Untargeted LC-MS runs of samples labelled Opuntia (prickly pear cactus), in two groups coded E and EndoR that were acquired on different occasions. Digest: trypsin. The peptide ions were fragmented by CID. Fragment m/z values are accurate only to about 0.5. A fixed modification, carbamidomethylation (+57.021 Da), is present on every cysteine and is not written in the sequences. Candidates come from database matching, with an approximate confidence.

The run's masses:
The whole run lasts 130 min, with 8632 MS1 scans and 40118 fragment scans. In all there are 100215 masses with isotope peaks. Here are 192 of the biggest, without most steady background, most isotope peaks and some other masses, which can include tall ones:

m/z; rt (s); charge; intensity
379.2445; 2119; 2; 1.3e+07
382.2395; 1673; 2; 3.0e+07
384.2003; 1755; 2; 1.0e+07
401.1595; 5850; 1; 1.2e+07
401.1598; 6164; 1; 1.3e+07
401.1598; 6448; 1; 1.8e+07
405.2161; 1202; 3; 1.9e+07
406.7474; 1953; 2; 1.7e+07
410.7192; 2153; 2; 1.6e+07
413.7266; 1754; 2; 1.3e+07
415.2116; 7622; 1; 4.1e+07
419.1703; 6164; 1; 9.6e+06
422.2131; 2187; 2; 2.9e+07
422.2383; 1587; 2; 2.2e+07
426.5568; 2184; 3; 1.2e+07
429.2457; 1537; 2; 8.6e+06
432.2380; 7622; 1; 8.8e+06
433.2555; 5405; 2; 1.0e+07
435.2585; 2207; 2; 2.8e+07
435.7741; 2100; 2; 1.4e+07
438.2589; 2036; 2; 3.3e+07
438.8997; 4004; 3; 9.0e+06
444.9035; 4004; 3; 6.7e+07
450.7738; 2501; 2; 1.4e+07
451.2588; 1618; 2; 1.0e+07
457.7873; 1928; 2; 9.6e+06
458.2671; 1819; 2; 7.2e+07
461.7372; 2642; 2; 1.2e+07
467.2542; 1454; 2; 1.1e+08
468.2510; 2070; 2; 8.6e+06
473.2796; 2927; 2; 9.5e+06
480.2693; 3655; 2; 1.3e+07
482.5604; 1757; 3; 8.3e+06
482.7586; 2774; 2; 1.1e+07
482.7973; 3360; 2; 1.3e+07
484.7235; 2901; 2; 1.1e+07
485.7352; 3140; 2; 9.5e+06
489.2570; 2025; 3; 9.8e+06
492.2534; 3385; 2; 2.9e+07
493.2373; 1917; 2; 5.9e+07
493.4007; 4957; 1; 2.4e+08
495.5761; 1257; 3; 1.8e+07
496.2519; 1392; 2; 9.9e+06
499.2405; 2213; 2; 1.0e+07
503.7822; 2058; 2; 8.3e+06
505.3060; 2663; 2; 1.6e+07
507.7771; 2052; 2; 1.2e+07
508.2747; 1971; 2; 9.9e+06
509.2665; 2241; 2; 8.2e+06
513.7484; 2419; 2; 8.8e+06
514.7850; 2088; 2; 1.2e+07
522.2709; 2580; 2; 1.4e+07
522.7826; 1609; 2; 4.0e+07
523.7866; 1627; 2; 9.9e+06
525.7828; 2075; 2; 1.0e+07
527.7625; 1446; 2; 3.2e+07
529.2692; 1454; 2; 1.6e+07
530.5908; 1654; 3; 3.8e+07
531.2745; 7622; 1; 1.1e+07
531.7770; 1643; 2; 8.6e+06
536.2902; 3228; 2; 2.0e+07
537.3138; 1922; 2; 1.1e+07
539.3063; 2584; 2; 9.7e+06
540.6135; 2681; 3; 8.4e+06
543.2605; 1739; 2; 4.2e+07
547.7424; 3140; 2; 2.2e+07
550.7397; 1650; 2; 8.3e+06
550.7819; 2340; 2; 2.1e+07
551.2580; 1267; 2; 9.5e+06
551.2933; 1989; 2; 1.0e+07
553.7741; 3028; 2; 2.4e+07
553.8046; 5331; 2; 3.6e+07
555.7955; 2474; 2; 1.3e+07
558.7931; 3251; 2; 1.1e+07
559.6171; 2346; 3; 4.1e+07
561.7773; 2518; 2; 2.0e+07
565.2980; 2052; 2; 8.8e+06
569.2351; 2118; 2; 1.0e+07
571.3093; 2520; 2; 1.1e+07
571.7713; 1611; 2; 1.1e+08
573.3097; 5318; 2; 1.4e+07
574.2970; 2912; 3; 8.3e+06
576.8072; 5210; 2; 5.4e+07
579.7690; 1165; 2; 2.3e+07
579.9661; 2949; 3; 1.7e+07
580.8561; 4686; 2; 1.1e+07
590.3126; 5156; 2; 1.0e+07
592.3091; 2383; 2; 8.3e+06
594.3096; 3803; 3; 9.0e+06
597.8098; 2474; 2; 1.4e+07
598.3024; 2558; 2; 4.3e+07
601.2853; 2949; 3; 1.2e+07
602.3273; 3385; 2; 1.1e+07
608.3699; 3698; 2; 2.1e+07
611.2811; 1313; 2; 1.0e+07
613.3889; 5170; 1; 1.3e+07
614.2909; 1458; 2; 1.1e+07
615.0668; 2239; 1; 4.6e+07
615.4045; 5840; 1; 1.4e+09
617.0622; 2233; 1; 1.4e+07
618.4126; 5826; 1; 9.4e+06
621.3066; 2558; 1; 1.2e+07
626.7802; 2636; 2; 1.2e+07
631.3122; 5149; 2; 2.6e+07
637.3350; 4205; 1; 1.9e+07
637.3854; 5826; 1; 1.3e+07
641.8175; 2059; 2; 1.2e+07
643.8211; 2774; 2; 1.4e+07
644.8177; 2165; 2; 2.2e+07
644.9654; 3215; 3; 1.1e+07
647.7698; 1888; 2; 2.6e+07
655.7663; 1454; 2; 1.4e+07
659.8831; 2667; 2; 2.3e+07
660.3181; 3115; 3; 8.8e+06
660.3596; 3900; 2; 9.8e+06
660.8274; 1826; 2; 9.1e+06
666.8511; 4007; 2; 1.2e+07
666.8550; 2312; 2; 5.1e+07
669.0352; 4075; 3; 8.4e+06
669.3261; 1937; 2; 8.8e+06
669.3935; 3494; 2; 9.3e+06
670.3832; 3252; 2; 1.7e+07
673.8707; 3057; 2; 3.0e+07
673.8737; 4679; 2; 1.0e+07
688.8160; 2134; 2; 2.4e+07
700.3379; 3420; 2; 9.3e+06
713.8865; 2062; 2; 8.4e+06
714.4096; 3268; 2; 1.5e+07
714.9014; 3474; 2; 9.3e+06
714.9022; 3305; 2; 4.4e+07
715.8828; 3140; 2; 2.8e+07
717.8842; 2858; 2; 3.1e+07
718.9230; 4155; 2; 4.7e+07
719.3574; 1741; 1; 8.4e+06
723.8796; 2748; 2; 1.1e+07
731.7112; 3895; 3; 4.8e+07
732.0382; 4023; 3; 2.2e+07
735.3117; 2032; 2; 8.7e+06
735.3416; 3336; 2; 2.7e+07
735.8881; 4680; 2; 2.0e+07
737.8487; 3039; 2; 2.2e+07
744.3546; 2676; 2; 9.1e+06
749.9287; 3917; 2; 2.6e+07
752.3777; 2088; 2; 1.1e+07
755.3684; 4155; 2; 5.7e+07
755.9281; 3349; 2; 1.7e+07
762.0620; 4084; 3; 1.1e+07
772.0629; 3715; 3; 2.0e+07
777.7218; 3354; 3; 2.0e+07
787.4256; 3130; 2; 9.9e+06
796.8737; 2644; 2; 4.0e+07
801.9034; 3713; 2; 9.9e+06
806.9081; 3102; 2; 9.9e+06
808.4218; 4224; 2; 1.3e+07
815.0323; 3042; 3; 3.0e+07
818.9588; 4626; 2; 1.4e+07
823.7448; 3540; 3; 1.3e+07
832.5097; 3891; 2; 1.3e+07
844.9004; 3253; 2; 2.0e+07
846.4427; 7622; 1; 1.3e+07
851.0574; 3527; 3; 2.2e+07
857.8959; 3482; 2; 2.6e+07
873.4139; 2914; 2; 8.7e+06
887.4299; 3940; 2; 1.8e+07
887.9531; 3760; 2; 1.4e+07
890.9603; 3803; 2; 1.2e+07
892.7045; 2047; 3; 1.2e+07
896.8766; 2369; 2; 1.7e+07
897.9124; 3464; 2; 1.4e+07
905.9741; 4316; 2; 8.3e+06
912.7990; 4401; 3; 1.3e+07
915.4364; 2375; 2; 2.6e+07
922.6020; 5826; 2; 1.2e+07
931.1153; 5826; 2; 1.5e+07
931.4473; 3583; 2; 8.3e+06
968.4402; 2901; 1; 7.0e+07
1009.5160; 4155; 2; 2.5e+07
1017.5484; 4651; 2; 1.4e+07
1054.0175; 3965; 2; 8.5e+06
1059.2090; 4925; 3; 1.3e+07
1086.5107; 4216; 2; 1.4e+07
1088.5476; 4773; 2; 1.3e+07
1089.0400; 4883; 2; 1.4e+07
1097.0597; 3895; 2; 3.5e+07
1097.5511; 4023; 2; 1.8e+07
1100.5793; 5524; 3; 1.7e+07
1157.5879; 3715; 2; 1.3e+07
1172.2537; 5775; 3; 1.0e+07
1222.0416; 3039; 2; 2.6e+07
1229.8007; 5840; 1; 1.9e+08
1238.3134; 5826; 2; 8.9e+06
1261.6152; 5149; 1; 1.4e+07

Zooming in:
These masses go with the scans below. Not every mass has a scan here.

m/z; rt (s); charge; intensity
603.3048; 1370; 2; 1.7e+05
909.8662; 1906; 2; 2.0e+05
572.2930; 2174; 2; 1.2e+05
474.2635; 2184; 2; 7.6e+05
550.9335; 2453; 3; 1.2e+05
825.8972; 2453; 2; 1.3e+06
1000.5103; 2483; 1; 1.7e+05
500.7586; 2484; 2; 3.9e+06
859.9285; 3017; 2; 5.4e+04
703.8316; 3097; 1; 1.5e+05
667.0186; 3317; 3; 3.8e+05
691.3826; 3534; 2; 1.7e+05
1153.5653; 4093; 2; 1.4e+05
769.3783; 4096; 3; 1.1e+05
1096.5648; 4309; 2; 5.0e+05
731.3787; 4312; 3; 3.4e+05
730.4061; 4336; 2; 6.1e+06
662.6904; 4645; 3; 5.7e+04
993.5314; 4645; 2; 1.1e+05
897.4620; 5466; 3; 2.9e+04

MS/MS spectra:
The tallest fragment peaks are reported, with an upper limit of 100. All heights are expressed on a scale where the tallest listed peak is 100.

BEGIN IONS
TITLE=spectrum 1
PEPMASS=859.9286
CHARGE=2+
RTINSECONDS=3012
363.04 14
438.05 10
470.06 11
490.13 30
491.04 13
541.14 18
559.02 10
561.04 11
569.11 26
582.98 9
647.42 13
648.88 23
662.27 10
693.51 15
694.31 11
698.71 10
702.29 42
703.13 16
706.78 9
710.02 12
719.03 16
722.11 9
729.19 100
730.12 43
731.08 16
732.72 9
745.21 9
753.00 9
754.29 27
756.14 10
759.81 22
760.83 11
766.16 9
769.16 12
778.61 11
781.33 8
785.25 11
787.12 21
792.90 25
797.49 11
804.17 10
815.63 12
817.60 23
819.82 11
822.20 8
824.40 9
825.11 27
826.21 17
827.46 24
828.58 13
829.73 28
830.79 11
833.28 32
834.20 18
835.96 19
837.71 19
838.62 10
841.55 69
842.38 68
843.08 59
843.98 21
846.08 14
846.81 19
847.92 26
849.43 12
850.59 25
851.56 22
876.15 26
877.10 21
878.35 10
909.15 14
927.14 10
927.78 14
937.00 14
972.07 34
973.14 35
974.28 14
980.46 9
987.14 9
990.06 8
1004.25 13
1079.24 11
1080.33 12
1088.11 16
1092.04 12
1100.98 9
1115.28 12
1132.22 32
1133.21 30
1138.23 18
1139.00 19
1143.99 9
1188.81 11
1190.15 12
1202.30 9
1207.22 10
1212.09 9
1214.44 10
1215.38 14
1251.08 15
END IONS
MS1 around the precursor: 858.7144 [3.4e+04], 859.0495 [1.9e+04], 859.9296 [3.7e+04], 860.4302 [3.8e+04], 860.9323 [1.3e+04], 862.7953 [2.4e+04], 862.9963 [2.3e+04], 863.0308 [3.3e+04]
Rank 1: EWTGIQQFPAATQNK - 99%
Matched peaks: {"490.13": "y4", "561.04": "y5", "729.19": "y7", "876.15": "y8", "1004.25": "y9", "1132.22": "y10", "702.29": "y13 2+", "843.08": "b7", "569.11": "b5-H2O", "825.11": "b7-H2O", "973.14": "b8-NH3", "559.02": "a5", "850.59": "precursor-H2O 2+", "491.04": "y4 iso1", "730.12": "y7 iso1", "826.21": "b7-H2O iso1", "843.98": "b7 iso1", "974.28": "b8-NH3 iso1"}

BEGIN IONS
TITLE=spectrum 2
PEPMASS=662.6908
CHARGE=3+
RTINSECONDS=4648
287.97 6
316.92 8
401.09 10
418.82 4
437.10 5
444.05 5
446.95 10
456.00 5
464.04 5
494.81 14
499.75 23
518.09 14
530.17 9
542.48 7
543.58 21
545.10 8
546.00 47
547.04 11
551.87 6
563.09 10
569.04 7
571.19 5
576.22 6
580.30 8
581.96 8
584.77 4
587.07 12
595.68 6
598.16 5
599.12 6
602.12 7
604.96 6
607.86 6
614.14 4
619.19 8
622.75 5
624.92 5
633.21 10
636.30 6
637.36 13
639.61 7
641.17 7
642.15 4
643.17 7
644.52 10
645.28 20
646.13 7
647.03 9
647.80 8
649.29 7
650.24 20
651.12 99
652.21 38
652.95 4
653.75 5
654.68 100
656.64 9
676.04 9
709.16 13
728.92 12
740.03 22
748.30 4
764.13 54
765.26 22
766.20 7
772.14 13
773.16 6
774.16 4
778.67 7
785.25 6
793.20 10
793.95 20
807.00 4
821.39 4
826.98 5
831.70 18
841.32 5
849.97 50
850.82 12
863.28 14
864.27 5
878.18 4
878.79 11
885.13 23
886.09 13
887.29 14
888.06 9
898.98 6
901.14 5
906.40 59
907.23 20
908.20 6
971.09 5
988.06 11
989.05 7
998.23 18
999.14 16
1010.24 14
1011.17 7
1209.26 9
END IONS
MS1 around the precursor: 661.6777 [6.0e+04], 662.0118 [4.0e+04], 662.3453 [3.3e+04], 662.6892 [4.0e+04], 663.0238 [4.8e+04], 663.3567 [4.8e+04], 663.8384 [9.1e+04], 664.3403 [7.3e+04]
Rank 1: LPFGEIEVLSENQELIR - 90%
Matched peaks: {"401.09": "y3", "530.17": "y4", "494.81": "y8 2+", "499.75": "b9 2+", "543.58": "b10 2+", "728.92": "b13 2+", "849.97": "b15 2+", "906.40": "b16 2+"}

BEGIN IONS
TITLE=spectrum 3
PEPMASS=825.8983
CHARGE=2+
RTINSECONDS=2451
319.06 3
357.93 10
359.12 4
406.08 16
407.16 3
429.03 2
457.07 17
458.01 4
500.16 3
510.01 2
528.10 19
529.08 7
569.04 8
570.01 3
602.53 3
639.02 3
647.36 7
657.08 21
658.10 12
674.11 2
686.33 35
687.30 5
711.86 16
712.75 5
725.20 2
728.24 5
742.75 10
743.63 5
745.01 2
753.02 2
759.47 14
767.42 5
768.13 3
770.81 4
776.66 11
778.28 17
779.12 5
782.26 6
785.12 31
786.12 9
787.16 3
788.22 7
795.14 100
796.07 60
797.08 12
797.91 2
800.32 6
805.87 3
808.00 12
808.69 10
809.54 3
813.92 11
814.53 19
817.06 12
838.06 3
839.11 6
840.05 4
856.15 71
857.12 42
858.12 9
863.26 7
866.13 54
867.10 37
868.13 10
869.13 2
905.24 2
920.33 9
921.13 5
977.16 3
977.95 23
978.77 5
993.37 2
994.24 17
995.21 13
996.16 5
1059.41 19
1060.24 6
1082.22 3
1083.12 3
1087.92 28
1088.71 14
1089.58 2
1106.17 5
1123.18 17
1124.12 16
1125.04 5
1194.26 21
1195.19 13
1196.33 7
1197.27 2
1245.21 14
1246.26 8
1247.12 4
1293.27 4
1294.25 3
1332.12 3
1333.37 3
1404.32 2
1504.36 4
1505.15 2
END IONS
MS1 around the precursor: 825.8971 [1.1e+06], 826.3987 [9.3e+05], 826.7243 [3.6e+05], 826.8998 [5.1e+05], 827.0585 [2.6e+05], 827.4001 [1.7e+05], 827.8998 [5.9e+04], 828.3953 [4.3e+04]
Rank 1: DIEVAEQAPEYSATK - 99%
Matched peaks: {"319.06": "y3", "406.08": "y4", "569.04": "y5", "795.14": "y7", "866.13": "y8", "994.24": "y9", "1123.18": "y10", "1194.26": "y11", "1293.27": "y12", "711.86": "y13 2+", "357.93": "b3", "457.07": "b4", "528.10": "b5", "657.08": "b6", "785.12": "b7", "856.15": "b8", "1082.22": "b10", "1245.21": "b11", "1504.36": "b14", "977.16": "y9-NH3", "510.01": "b5-H2O", "639.02": "b6-H2O", "838.06": "b8-H2O", "839.11": "b8-NH3", "429.03": "a4", "500.16": "a5", "407.16": "y4 iso1", "458.01": "b4 iso1", "529.08": "b5 iso1", "570.01": "y5 iso1", "658.10": "b6 iso1", "786.12": "b7 iso1", "796.07": "y7 iso1", "840.05": "b8-NH3 iso1", "857.12": "b8 iso1", "867.10": "y8 iso1", "995.21": "y9 iso1", "1195.19": "y11 iso1", "1246.26": "b11 iso1", "1294.25": "y12 iso1"}

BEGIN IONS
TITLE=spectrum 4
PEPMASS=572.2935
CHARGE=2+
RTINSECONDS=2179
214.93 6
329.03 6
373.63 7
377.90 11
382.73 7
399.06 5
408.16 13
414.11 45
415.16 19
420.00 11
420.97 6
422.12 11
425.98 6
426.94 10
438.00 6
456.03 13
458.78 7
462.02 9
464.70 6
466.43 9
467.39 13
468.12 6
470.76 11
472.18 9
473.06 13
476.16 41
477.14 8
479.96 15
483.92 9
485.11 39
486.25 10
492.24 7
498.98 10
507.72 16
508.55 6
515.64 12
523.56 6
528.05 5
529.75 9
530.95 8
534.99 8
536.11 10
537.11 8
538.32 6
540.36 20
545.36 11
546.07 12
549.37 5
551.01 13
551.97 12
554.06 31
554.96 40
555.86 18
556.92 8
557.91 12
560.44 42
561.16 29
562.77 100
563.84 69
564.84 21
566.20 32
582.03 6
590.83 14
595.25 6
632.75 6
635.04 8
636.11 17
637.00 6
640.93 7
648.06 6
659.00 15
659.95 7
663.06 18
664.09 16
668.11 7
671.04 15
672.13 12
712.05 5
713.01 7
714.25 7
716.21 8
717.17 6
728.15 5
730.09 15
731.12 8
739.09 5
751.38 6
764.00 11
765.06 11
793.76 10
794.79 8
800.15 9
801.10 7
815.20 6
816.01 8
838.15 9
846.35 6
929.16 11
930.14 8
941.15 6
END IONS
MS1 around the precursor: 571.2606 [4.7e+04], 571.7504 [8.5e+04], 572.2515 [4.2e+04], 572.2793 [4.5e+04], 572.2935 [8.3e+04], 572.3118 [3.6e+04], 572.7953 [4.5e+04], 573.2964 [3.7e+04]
Rank 1: ITEEWAPAAR - 99%
Matched peaks: {"414.11": "y4", "485.11": "y5", "671.04": "y6", "800.15": "y7", "929.16": "y8", "515.64": "y9 2+", "214.93": "b2", "473.06": "b4", "659.00": "b5", "730.09": "b6", "468.12": "y5-NH3", "712.05": "b6-H2O", "486.25": "y5 iso1", "659.95": "b5 iso1", "731.12": "b6 iso1", "930.14": "y8 iso1"}

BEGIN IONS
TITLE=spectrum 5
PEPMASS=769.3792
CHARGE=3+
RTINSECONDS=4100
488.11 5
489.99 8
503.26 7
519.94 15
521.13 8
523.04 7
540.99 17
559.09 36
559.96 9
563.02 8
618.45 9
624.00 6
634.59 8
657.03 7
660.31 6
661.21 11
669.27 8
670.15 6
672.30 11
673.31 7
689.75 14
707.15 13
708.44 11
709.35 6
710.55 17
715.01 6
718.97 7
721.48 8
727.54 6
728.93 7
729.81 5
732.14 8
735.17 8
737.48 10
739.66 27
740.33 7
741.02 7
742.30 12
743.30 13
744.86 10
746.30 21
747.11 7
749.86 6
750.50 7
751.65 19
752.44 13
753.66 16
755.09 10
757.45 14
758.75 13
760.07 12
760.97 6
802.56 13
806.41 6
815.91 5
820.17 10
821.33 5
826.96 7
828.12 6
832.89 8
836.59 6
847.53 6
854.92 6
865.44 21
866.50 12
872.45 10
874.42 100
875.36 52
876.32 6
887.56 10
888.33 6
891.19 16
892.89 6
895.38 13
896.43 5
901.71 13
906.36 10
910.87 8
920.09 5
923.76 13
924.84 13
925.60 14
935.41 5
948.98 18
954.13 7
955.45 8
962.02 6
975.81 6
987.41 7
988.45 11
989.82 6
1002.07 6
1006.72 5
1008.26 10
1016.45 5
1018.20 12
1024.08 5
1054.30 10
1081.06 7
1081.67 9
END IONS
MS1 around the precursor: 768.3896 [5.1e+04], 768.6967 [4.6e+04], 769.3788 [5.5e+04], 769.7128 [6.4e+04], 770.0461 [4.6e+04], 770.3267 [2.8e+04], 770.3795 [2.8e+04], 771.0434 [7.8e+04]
Rank 1: STAAEVPATPEVDNTFIETWK - 99%
Matched peaks: {"874.42": "y15 2+", "559.09": "b6", "727.54": "b8", "925.60": "b10", "872.45": "b17 2+", "559.96": "b6 iso1"}

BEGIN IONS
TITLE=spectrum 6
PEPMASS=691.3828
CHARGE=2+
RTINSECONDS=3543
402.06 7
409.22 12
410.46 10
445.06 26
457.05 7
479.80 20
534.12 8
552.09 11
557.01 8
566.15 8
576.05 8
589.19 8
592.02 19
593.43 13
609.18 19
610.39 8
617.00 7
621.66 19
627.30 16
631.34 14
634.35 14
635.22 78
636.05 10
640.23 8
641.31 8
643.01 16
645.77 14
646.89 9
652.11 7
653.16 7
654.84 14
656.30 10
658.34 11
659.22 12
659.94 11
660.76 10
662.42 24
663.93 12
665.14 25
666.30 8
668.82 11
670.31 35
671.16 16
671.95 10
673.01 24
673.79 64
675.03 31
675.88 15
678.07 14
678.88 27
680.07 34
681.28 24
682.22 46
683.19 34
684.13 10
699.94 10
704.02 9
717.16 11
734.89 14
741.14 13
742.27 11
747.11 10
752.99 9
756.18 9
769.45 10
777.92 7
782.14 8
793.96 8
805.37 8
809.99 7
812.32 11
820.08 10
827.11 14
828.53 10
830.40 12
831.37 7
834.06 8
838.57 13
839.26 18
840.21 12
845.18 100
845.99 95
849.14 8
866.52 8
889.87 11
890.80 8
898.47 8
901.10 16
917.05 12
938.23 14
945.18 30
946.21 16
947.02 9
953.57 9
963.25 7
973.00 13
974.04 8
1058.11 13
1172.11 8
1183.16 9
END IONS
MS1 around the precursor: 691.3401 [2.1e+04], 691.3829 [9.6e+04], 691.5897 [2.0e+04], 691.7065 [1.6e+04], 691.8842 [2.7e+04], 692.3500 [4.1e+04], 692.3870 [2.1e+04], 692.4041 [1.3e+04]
Rank 1: LPLIDLENETPK - 90%
Matched peaks: {"717.16": "y6", "830.40": "y7", "635.22": "y11 2+", "682.22": "precursor-H2O 2+", "831.37": "y7 iso1"}

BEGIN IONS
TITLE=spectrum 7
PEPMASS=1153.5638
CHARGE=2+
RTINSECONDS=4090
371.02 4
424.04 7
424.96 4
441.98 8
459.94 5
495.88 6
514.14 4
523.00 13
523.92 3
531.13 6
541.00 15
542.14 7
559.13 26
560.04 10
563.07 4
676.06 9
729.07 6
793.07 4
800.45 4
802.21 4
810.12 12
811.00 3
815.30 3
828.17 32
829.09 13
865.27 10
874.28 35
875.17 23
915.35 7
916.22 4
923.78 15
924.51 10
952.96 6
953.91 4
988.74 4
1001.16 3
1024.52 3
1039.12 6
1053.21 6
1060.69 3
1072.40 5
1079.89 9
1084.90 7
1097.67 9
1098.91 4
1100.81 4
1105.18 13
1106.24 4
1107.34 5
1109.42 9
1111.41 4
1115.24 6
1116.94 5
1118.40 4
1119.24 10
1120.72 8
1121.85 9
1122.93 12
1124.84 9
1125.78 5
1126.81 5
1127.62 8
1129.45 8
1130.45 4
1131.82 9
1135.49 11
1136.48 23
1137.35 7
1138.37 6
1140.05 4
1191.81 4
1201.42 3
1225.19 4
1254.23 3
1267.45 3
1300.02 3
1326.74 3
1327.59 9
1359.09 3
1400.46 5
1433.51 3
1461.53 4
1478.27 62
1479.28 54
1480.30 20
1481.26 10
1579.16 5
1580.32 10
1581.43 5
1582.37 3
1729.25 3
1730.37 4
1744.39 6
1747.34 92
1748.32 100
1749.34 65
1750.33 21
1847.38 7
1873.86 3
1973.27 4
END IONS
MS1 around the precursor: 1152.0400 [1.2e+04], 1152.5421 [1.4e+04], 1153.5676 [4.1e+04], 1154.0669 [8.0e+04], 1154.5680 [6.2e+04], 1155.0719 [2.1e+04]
Rank 1: STAAEVPATPEVDNTFIETWK - 30%
Matched peaks: {"563.07": "y4", "676.06": "y5", "924.51": "y7", "1478.27": "y12", "874.28": "y15 2+", "923.78": "y16 2+", "459.94": "b5", "559.13": "b6", "828.17": "b9", "1136.48": "y9-NH3", "1461.53": "y12-NH3", "865.27": "y15-H2O 2+", "441.98": "b5-H2O", "541.00": "b6-H2O", "810.12": "b9-H2O", "531.13": "a6", "1135.49": "b12-H2O or y9-H2O", "542.14": "b6-H2O iso1", "560.04": "b6 iso1", "811.00": "b9-H2O iso1", "829.09": "b9 iso1", "1137.35": "y9-NH3 iso1", "1479.28": "y12 iso1"}

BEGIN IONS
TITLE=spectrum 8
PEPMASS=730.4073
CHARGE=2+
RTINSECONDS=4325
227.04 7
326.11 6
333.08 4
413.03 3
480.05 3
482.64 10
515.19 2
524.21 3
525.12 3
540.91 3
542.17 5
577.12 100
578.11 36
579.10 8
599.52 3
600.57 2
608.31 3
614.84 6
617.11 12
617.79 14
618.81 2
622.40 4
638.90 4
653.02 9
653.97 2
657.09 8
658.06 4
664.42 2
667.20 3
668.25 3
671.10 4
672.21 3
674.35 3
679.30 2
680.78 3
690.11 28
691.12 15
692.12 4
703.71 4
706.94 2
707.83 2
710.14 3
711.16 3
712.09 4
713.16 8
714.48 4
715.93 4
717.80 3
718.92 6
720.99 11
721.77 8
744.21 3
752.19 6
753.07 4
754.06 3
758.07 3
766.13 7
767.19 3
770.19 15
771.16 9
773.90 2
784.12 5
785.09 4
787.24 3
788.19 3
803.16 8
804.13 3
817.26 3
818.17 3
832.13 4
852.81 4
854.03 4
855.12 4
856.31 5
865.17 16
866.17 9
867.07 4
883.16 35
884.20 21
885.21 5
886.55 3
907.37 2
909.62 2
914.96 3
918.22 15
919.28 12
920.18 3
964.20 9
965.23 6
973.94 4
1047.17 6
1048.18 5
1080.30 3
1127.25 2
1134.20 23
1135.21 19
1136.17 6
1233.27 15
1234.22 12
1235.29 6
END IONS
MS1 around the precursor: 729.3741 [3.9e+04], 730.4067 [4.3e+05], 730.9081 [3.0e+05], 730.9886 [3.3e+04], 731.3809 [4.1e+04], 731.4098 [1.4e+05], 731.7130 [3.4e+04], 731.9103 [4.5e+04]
Rank 1: LLVSEDLLPFGEK - 99%
Matched peaks: {"333.08": "y3", "480.05": "y4", "577.12": "y5", "690.11": "y6", "803.16": "y7", "918.22": "y8", "1134.20": "y10", "1233.27": "y11", "617.11": "y11 2+", "227.04": "b2", "326.11": "b3", "413.03": "b4", "542.17": "b5", "657.09": "b6", "770.19": "b7", "883.16": "b8", "752.19": "b7-H2O", "865.17": "b8-H2O", "720.99": "precursor-H2O 2+", "578.11": "y5 iso1", "658.06": "b6 iso1", "691.12": "y6 iso1", "753.07": "b7-H2O iso1", "771.16": "b7 iso1", "804.13": "y7 iso1", "866.17": "b8-H2O iso1", "884.20": "b8 iso1", "1135.21": "y10 iso1", "1234.22": "y11 iso1"}

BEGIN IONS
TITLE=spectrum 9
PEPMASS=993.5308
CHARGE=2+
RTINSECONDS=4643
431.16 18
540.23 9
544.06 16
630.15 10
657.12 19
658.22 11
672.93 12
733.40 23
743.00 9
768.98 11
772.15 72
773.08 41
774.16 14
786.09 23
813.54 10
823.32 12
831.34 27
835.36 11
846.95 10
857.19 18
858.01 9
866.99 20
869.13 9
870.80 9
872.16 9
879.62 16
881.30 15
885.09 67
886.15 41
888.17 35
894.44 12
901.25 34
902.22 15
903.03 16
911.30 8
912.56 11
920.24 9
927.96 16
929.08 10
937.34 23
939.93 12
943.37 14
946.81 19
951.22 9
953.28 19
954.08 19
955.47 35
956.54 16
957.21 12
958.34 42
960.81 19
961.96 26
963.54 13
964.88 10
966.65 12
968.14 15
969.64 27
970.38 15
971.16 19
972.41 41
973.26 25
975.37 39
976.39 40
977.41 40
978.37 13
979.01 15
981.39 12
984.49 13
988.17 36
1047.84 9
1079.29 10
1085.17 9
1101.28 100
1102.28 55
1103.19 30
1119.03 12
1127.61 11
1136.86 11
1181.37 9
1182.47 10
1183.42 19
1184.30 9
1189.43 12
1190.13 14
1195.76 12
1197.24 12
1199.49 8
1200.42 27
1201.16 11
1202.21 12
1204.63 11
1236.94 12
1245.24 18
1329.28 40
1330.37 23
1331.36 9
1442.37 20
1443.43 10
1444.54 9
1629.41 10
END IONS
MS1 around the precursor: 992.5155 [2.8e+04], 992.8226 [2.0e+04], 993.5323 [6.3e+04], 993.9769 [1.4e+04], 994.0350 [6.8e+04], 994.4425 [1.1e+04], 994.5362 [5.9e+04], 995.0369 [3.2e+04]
Rank 1: LPFGEIEVLSENQELIR - 99%
Matched peaks: {"772.15": "y6", "901.25": "y7", "988.17": "y8", "1101.28": "y9", "1200.42": "y10", "1329.28": "y11", "1442.37": "y12", "888.17": "y15 2+", "544.06": "b5", "657.12": "b6", "786.09": "b7", "885.09": "b8", "971.16": "y8-NH3", "984.49": "precursor-H2O 2+", "773.08": "y6 iso1", "886.15": "b8 iso1", "902.22": "y7 iso1", "1102.28": "y9 iso1", "1330.37": "y11 iso1", "1443.43": "y12 iso1"}

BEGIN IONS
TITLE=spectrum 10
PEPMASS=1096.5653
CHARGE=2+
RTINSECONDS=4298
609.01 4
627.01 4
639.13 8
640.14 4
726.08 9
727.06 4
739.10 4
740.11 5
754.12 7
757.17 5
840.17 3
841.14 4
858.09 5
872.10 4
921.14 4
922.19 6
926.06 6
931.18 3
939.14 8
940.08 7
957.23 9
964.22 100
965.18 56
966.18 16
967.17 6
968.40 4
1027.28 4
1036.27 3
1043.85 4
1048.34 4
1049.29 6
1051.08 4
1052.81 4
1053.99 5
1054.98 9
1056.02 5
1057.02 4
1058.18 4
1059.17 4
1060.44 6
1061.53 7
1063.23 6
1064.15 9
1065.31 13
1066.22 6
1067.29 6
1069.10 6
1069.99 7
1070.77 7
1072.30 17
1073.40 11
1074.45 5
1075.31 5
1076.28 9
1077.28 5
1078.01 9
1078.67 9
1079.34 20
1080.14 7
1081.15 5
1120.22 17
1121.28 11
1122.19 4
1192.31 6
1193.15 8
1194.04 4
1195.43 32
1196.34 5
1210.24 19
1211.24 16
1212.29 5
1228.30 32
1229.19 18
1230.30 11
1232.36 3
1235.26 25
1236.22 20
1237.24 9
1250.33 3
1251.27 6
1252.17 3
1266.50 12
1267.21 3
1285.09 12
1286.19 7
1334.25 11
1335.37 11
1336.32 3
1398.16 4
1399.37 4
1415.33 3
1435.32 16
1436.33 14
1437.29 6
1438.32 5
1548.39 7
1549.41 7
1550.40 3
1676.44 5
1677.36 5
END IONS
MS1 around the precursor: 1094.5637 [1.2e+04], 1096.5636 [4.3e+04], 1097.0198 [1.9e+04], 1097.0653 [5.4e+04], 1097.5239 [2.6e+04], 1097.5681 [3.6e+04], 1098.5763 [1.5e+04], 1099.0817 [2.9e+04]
Rank 1: SSGVNAGALTVDGVPIDSYLTR - 99%
Matched peaks: {"639.13": "y5", "754.12": "y6", "964.22": "y8", "1063.23": "y9", "1120.22": "y10", "1235.26": "y11", "1334.25": "y12", "1435.32": "y13", "1548.39": "y14", "1676.44": "y16", "757.17": "b9", "858.09": "b10", "957.23": "b11", "1072.30": "b12", "1228.30": "b14", "627.01": "b8-NH3", "739.10": "b9-H2O", "740.11": "b9-NH3", "840.17": "b10-H2O", "841.14": "b10-NH3", "939.14": "b11-H2O", "1210.24": "b14-H2O", "640.14": "y5 iso1", "965.18": "y8 iso1", "1073.40": "b12 iso1", "1121.28": "y10 iso1", "1229.19": "b14 iso1", "1236.22": "y11 iso1", "1335.37": "y12 iso1", "1436.33": "y13 iso1", "1549.41": "y14 iso1", "1677.36": "y16 iso1"}

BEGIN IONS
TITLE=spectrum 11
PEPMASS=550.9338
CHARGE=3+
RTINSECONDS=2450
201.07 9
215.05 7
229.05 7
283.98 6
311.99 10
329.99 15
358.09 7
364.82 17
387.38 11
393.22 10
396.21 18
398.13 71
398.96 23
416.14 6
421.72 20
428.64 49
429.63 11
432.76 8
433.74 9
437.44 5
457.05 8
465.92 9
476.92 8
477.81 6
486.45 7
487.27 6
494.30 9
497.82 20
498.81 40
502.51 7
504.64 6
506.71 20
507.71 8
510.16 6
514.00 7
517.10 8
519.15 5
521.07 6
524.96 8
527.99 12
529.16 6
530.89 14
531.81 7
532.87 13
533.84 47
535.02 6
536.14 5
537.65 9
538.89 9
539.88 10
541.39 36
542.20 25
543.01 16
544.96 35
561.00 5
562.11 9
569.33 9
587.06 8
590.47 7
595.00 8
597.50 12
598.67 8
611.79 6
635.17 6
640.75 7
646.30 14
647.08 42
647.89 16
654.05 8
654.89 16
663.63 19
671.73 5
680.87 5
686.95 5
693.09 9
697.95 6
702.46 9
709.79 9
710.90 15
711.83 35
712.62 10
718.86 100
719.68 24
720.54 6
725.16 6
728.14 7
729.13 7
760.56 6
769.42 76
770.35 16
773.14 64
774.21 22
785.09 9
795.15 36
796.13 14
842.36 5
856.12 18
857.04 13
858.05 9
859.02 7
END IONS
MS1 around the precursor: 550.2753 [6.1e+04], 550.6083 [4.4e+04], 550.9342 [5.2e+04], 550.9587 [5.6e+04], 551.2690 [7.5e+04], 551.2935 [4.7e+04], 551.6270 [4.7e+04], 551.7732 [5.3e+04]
The same neutral mass as scan 3, at another charge and at about the same time. Shared peaks include that scan's b3, y5, y7 and y13 2+.
Rank 1: DIEVAEQAPEYSATK - 99%
Matched peaks: {"569.33": "y5", "795.15": "y7", "398.13": "y7 2+", "433.74": "y8 2+", "497.82": "y9 2+", "647.08": "y12 2+", "711.83": "y13 2+", "229.05": "b2", "358.09": "b3", "393.22": "b7 2+", "428.64": "b8 2+", "702.46": "b13 2+", "201.07": "a2", "544.96": "precursor-H2O 3+", "796.13": "y7 iso1"}

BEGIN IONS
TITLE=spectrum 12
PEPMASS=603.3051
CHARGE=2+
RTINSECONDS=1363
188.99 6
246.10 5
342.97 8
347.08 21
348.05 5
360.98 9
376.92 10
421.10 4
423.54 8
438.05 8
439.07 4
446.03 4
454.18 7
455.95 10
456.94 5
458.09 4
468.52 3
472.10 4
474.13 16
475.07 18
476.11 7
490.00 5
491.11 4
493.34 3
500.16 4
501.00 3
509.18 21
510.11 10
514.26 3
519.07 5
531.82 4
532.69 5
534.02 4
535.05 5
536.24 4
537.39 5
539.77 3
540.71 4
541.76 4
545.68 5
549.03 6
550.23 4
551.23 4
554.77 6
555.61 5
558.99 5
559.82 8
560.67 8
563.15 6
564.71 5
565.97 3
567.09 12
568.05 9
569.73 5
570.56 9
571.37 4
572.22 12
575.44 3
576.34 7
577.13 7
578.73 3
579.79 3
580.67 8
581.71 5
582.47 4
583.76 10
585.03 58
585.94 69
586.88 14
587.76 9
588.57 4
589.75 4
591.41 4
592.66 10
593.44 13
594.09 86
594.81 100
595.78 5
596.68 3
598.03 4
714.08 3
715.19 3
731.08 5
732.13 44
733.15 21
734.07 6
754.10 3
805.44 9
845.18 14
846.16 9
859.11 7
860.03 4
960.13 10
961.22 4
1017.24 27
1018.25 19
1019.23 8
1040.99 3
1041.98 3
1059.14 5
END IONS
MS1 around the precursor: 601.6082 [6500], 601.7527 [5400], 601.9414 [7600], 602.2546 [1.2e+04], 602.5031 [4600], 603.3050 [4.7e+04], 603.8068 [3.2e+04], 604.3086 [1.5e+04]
Rank 1: STGDLQEQTVK - 99%
Matched peaks: {"347.08": "y3", "475.07": "y4", "732.13": "y6", "845.18": "y7", "1017.24": "y9", "509.18": "y9 2+", "559.82": "y10 2+", "188.99": "b2", "360.98": "b4", "474.13": "b5", "731.08": "b7", "859.11": "b8", "1059.14": "b10", "342.97": "b4-H2O", "455.95": "b5-H2O", "585.03": "b6-NH3", "960.13": "b9 or y8", "594.09": "precursor-H2O 2+", "476.11": "y4 iso1", "733.15": "y6 iso1", "846.16": "y7 iso1", "860.03": "b8 iso1", "1018.25": "y9 iso1"}

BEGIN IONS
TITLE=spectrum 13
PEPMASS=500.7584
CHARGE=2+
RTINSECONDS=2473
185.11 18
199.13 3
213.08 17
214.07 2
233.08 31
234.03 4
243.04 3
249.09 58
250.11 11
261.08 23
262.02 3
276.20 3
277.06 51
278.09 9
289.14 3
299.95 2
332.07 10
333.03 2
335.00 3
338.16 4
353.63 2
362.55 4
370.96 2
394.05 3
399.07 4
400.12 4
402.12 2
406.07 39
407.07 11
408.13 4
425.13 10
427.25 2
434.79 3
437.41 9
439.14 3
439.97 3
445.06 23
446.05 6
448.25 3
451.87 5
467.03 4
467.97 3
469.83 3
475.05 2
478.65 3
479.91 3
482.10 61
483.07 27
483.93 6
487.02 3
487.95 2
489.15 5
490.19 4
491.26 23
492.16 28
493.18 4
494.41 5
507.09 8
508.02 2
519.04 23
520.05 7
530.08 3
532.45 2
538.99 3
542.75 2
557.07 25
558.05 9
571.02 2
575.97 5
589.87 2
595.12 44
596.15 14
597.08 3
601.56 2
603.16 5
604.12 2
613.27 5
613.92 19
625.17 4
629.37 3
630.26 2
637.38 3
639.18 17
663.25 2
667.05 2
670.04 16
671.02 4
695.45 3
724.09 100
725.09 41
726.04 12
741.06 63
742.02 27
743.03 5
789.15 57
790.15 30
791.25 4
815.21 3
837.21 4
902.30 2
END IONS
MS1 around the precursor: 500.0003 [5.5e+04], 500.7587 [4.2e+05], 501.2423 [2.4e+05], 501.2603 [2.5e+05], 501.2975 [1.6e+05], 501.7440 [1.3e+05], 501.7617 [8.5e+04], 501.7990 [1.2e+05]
Rank 1: YLEIGSYR - 99%
Matched peaks: {"338.16": "y2", "425.13": "y3", "482.10": "y4", "595.12": "y5", "724.09": "y6", "837.21": "y7", "277.06": "b2", "406.07": "b3", "519.04": "b4", "663.25": "b6", "249.09": "a2", "407.07": "b3 iso1", "483.07": "y4 iso1", "520.05": "b4 iso1", "596.15": "y5 iso1", "725.09": "y6 iso1"}

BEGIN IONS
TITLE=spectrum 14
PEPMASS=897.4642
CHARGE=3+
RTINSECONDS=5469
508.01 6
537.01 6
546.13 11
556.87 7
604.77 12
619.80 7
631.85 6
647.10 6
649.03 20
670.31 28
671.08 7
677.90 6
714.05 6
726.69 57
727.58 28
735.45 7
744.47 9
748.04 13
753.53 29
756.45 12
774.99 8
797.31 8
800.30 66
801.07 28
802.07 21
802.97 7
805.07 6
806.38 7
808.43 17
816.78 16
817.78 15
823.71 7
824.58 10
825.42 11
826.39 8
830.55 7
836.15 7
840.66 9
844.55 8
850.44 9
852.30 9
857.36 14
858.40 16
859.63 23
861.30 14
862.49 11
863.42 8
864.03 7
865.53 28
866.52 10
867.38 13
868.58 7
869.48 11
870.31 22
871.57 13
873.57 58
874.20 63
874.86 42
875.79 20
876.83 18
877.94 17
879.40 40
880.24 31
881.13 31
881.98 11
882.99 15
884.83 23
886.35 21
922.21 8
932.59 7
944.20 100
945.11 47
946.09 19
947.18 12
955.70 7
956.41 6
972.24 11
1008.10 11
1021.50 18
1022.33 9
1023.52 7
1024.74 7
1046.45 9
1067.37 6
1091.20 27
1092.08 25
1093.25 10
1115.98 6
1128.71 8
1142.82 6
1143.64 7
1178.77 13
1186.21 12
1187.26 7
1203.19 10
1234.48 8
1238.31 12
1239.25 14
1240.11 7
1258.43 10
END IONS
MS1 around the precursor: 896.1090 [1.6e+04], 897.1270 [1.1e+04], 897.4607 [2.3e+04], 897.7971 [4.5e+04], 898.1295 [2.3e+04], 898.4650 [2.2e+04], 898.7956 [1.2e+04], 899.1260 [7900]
Rank 1: LANLPDKDIVEMIFFPVVNEACR - 99%
Matched peaks: {"649.03": "y5", "748.04": "y6", "944.20": "y8", "1238.31": "y10", "806.38": "y13 2+", "867.38": "b8", "604.77": "b11 2+", "670.31": "b12 2+", "726.69": "b13 2+", "800.30": "b14 2+", "874.20": "b15 2+", "922.21": "b16 2+", "1021.50": "b18 2+", "1142.82": "b20 2+", "1178.77": "b21 2+", "1258.43": "b22 2+", "1091.20": "y9 or y18 2+", "868.58": "b8 iso1", "945.11": "y8 iso1"}

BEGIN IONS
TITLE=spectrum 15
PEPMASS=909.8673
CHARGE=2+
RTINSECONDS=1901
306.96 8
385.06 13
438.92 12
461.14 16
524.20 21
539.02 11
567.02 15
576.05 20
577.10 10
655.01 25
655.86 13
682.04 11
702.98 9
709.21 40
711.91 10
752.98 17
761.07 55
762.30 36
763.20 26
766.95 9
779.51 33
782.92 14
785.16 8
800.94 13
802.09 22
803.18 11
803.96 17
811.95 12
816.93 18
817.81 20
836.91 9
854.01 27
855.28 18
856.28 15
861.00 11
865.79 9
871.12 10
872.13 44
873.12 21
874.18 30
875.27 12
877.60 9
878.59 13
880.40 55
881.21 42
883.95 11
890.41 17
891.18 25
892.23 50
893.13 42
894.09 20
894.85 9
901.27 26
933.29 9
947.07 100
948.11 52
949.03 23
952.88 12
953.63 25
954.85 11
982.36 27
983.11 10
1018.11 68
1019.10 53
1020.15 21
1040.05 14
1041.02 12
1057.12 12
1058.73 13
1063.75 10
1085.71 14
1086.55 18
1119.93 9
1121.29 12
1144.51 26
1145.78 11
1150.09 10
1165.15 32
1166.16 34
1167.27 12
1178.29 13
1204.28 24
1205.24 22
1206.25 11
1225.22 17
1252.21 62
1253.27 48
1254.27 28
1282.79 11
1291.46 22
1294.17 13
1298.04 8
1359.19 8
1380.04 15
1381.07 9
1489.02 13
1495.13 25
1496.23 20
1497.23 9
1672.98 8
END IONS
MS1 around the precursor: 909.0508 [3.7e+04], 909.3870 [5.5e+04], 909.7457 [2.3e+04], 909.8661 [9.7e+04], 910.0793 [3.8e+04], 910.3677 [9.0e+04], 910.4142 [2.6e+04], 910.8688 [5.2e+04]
Rank 1: YCDGASFAGEGQDEANK - 99%
Matched peaks: {"461.14": "y4", "576.05": "y5", "761.07": "y7", "947.07": "y9", "1018.11": "y10", "1165.15": "y11", "1252.21": "y12", "438.92": "b3", "567.02": "b5", "800.94": "b7", "872.13": "b8", "782.92": "b7-H2O", "854.01": "b8-H2O", "1040.05": "b10-H2O", "1225.22": "b12-H2O", "577.10": "y5 iso1", "873.12": "b8 iso1", "948.11": "y9 iso1", "1019.10": "y10 iso1", "1253.27": "y12 iso1"}

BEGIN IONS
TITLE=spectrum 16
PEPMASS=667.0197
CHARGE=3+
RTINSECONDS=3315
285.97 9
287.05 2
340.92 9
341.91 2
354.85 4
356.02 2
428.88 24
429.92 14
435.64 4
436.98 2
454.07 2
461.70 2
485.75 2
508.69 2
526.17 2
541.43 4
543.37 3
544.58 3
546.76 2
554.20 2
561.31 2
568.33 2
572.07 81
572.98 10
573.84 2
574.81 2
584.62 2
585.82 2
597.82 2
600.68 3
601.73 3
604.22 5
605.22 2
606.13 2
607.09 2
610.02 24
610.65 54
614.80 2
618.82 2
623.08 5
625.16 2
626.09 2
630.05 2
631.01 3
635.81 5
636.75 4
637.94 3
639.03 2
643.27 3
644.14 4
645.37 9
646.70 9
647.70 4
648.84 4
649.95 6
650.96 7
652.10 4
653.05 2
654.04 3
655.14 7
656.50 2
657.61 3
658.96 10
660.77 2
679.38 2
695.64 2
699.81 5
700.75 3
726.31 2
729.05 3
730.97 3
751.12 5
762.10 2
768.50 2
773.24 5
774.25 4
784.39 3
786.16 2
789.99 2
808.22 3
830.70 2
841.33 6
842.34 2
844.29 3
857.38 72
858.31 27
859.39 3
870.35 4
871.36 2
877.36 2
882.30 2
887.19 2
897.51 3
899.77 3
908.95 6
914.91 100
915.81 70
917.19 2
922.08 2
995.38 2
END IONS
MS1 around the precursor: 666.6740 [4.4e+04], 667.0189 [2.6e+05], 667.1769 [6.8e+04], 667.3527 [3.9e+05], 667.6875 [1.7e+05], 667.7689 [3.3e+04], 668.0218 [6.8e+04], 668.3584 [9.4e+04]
Rank 1: AVDPAFQGAGSKPGLEIWR - 90%
Matched peaks: {"870.35": "y7", "914.91": "y17 2+", "610.65": "y17 3+", "285.97": "b3", "572.07": "y10 2+ or y16 3+", "857.38": "b9 or y16 2+", "871.36": "y7 iso1"}

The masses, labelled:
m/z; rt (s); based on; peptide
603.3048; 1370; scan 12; STGDLQEQTVK
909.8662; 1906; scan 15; YCDGASFAGEGQDEANK
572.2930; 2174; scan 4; ITEEWAPAAR
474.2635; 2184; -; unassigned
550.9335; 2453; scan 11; DIEVAEQAPEYSATK
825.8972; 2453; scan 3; DIEVAEQAPEYSATK
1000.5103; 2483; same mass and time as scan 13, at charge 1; YLEIGSYR
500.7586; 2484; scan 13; YLEIGSYR
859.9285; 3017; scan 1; EWTGIQQFPAATQNK
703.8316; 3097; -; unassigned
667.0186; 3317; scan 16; AVDPAFQGAGSKPGLEIWR
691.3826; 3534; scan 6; LPLIDLENETPK
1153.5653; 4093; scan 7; STAAEVPATPEVDNTFIETWK (only a guess)
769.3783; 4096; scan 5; STAAEVPATPEVDNTFIETWK
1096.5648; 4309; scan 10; SSGVNAGALTVDGVPIDSYLTR
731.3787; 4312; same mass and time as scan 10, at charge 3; SSGVNAGALTVDGVPIDSYLTR
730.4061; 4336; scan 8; LLVSEDLLPFGEK
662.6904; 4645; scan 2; LPFGEIEVLSENQELIR
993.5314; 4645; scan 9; LPFGEIEVLSENQELIR
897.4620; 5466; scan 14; LANLPDKDIVEMIFFPVVNEACR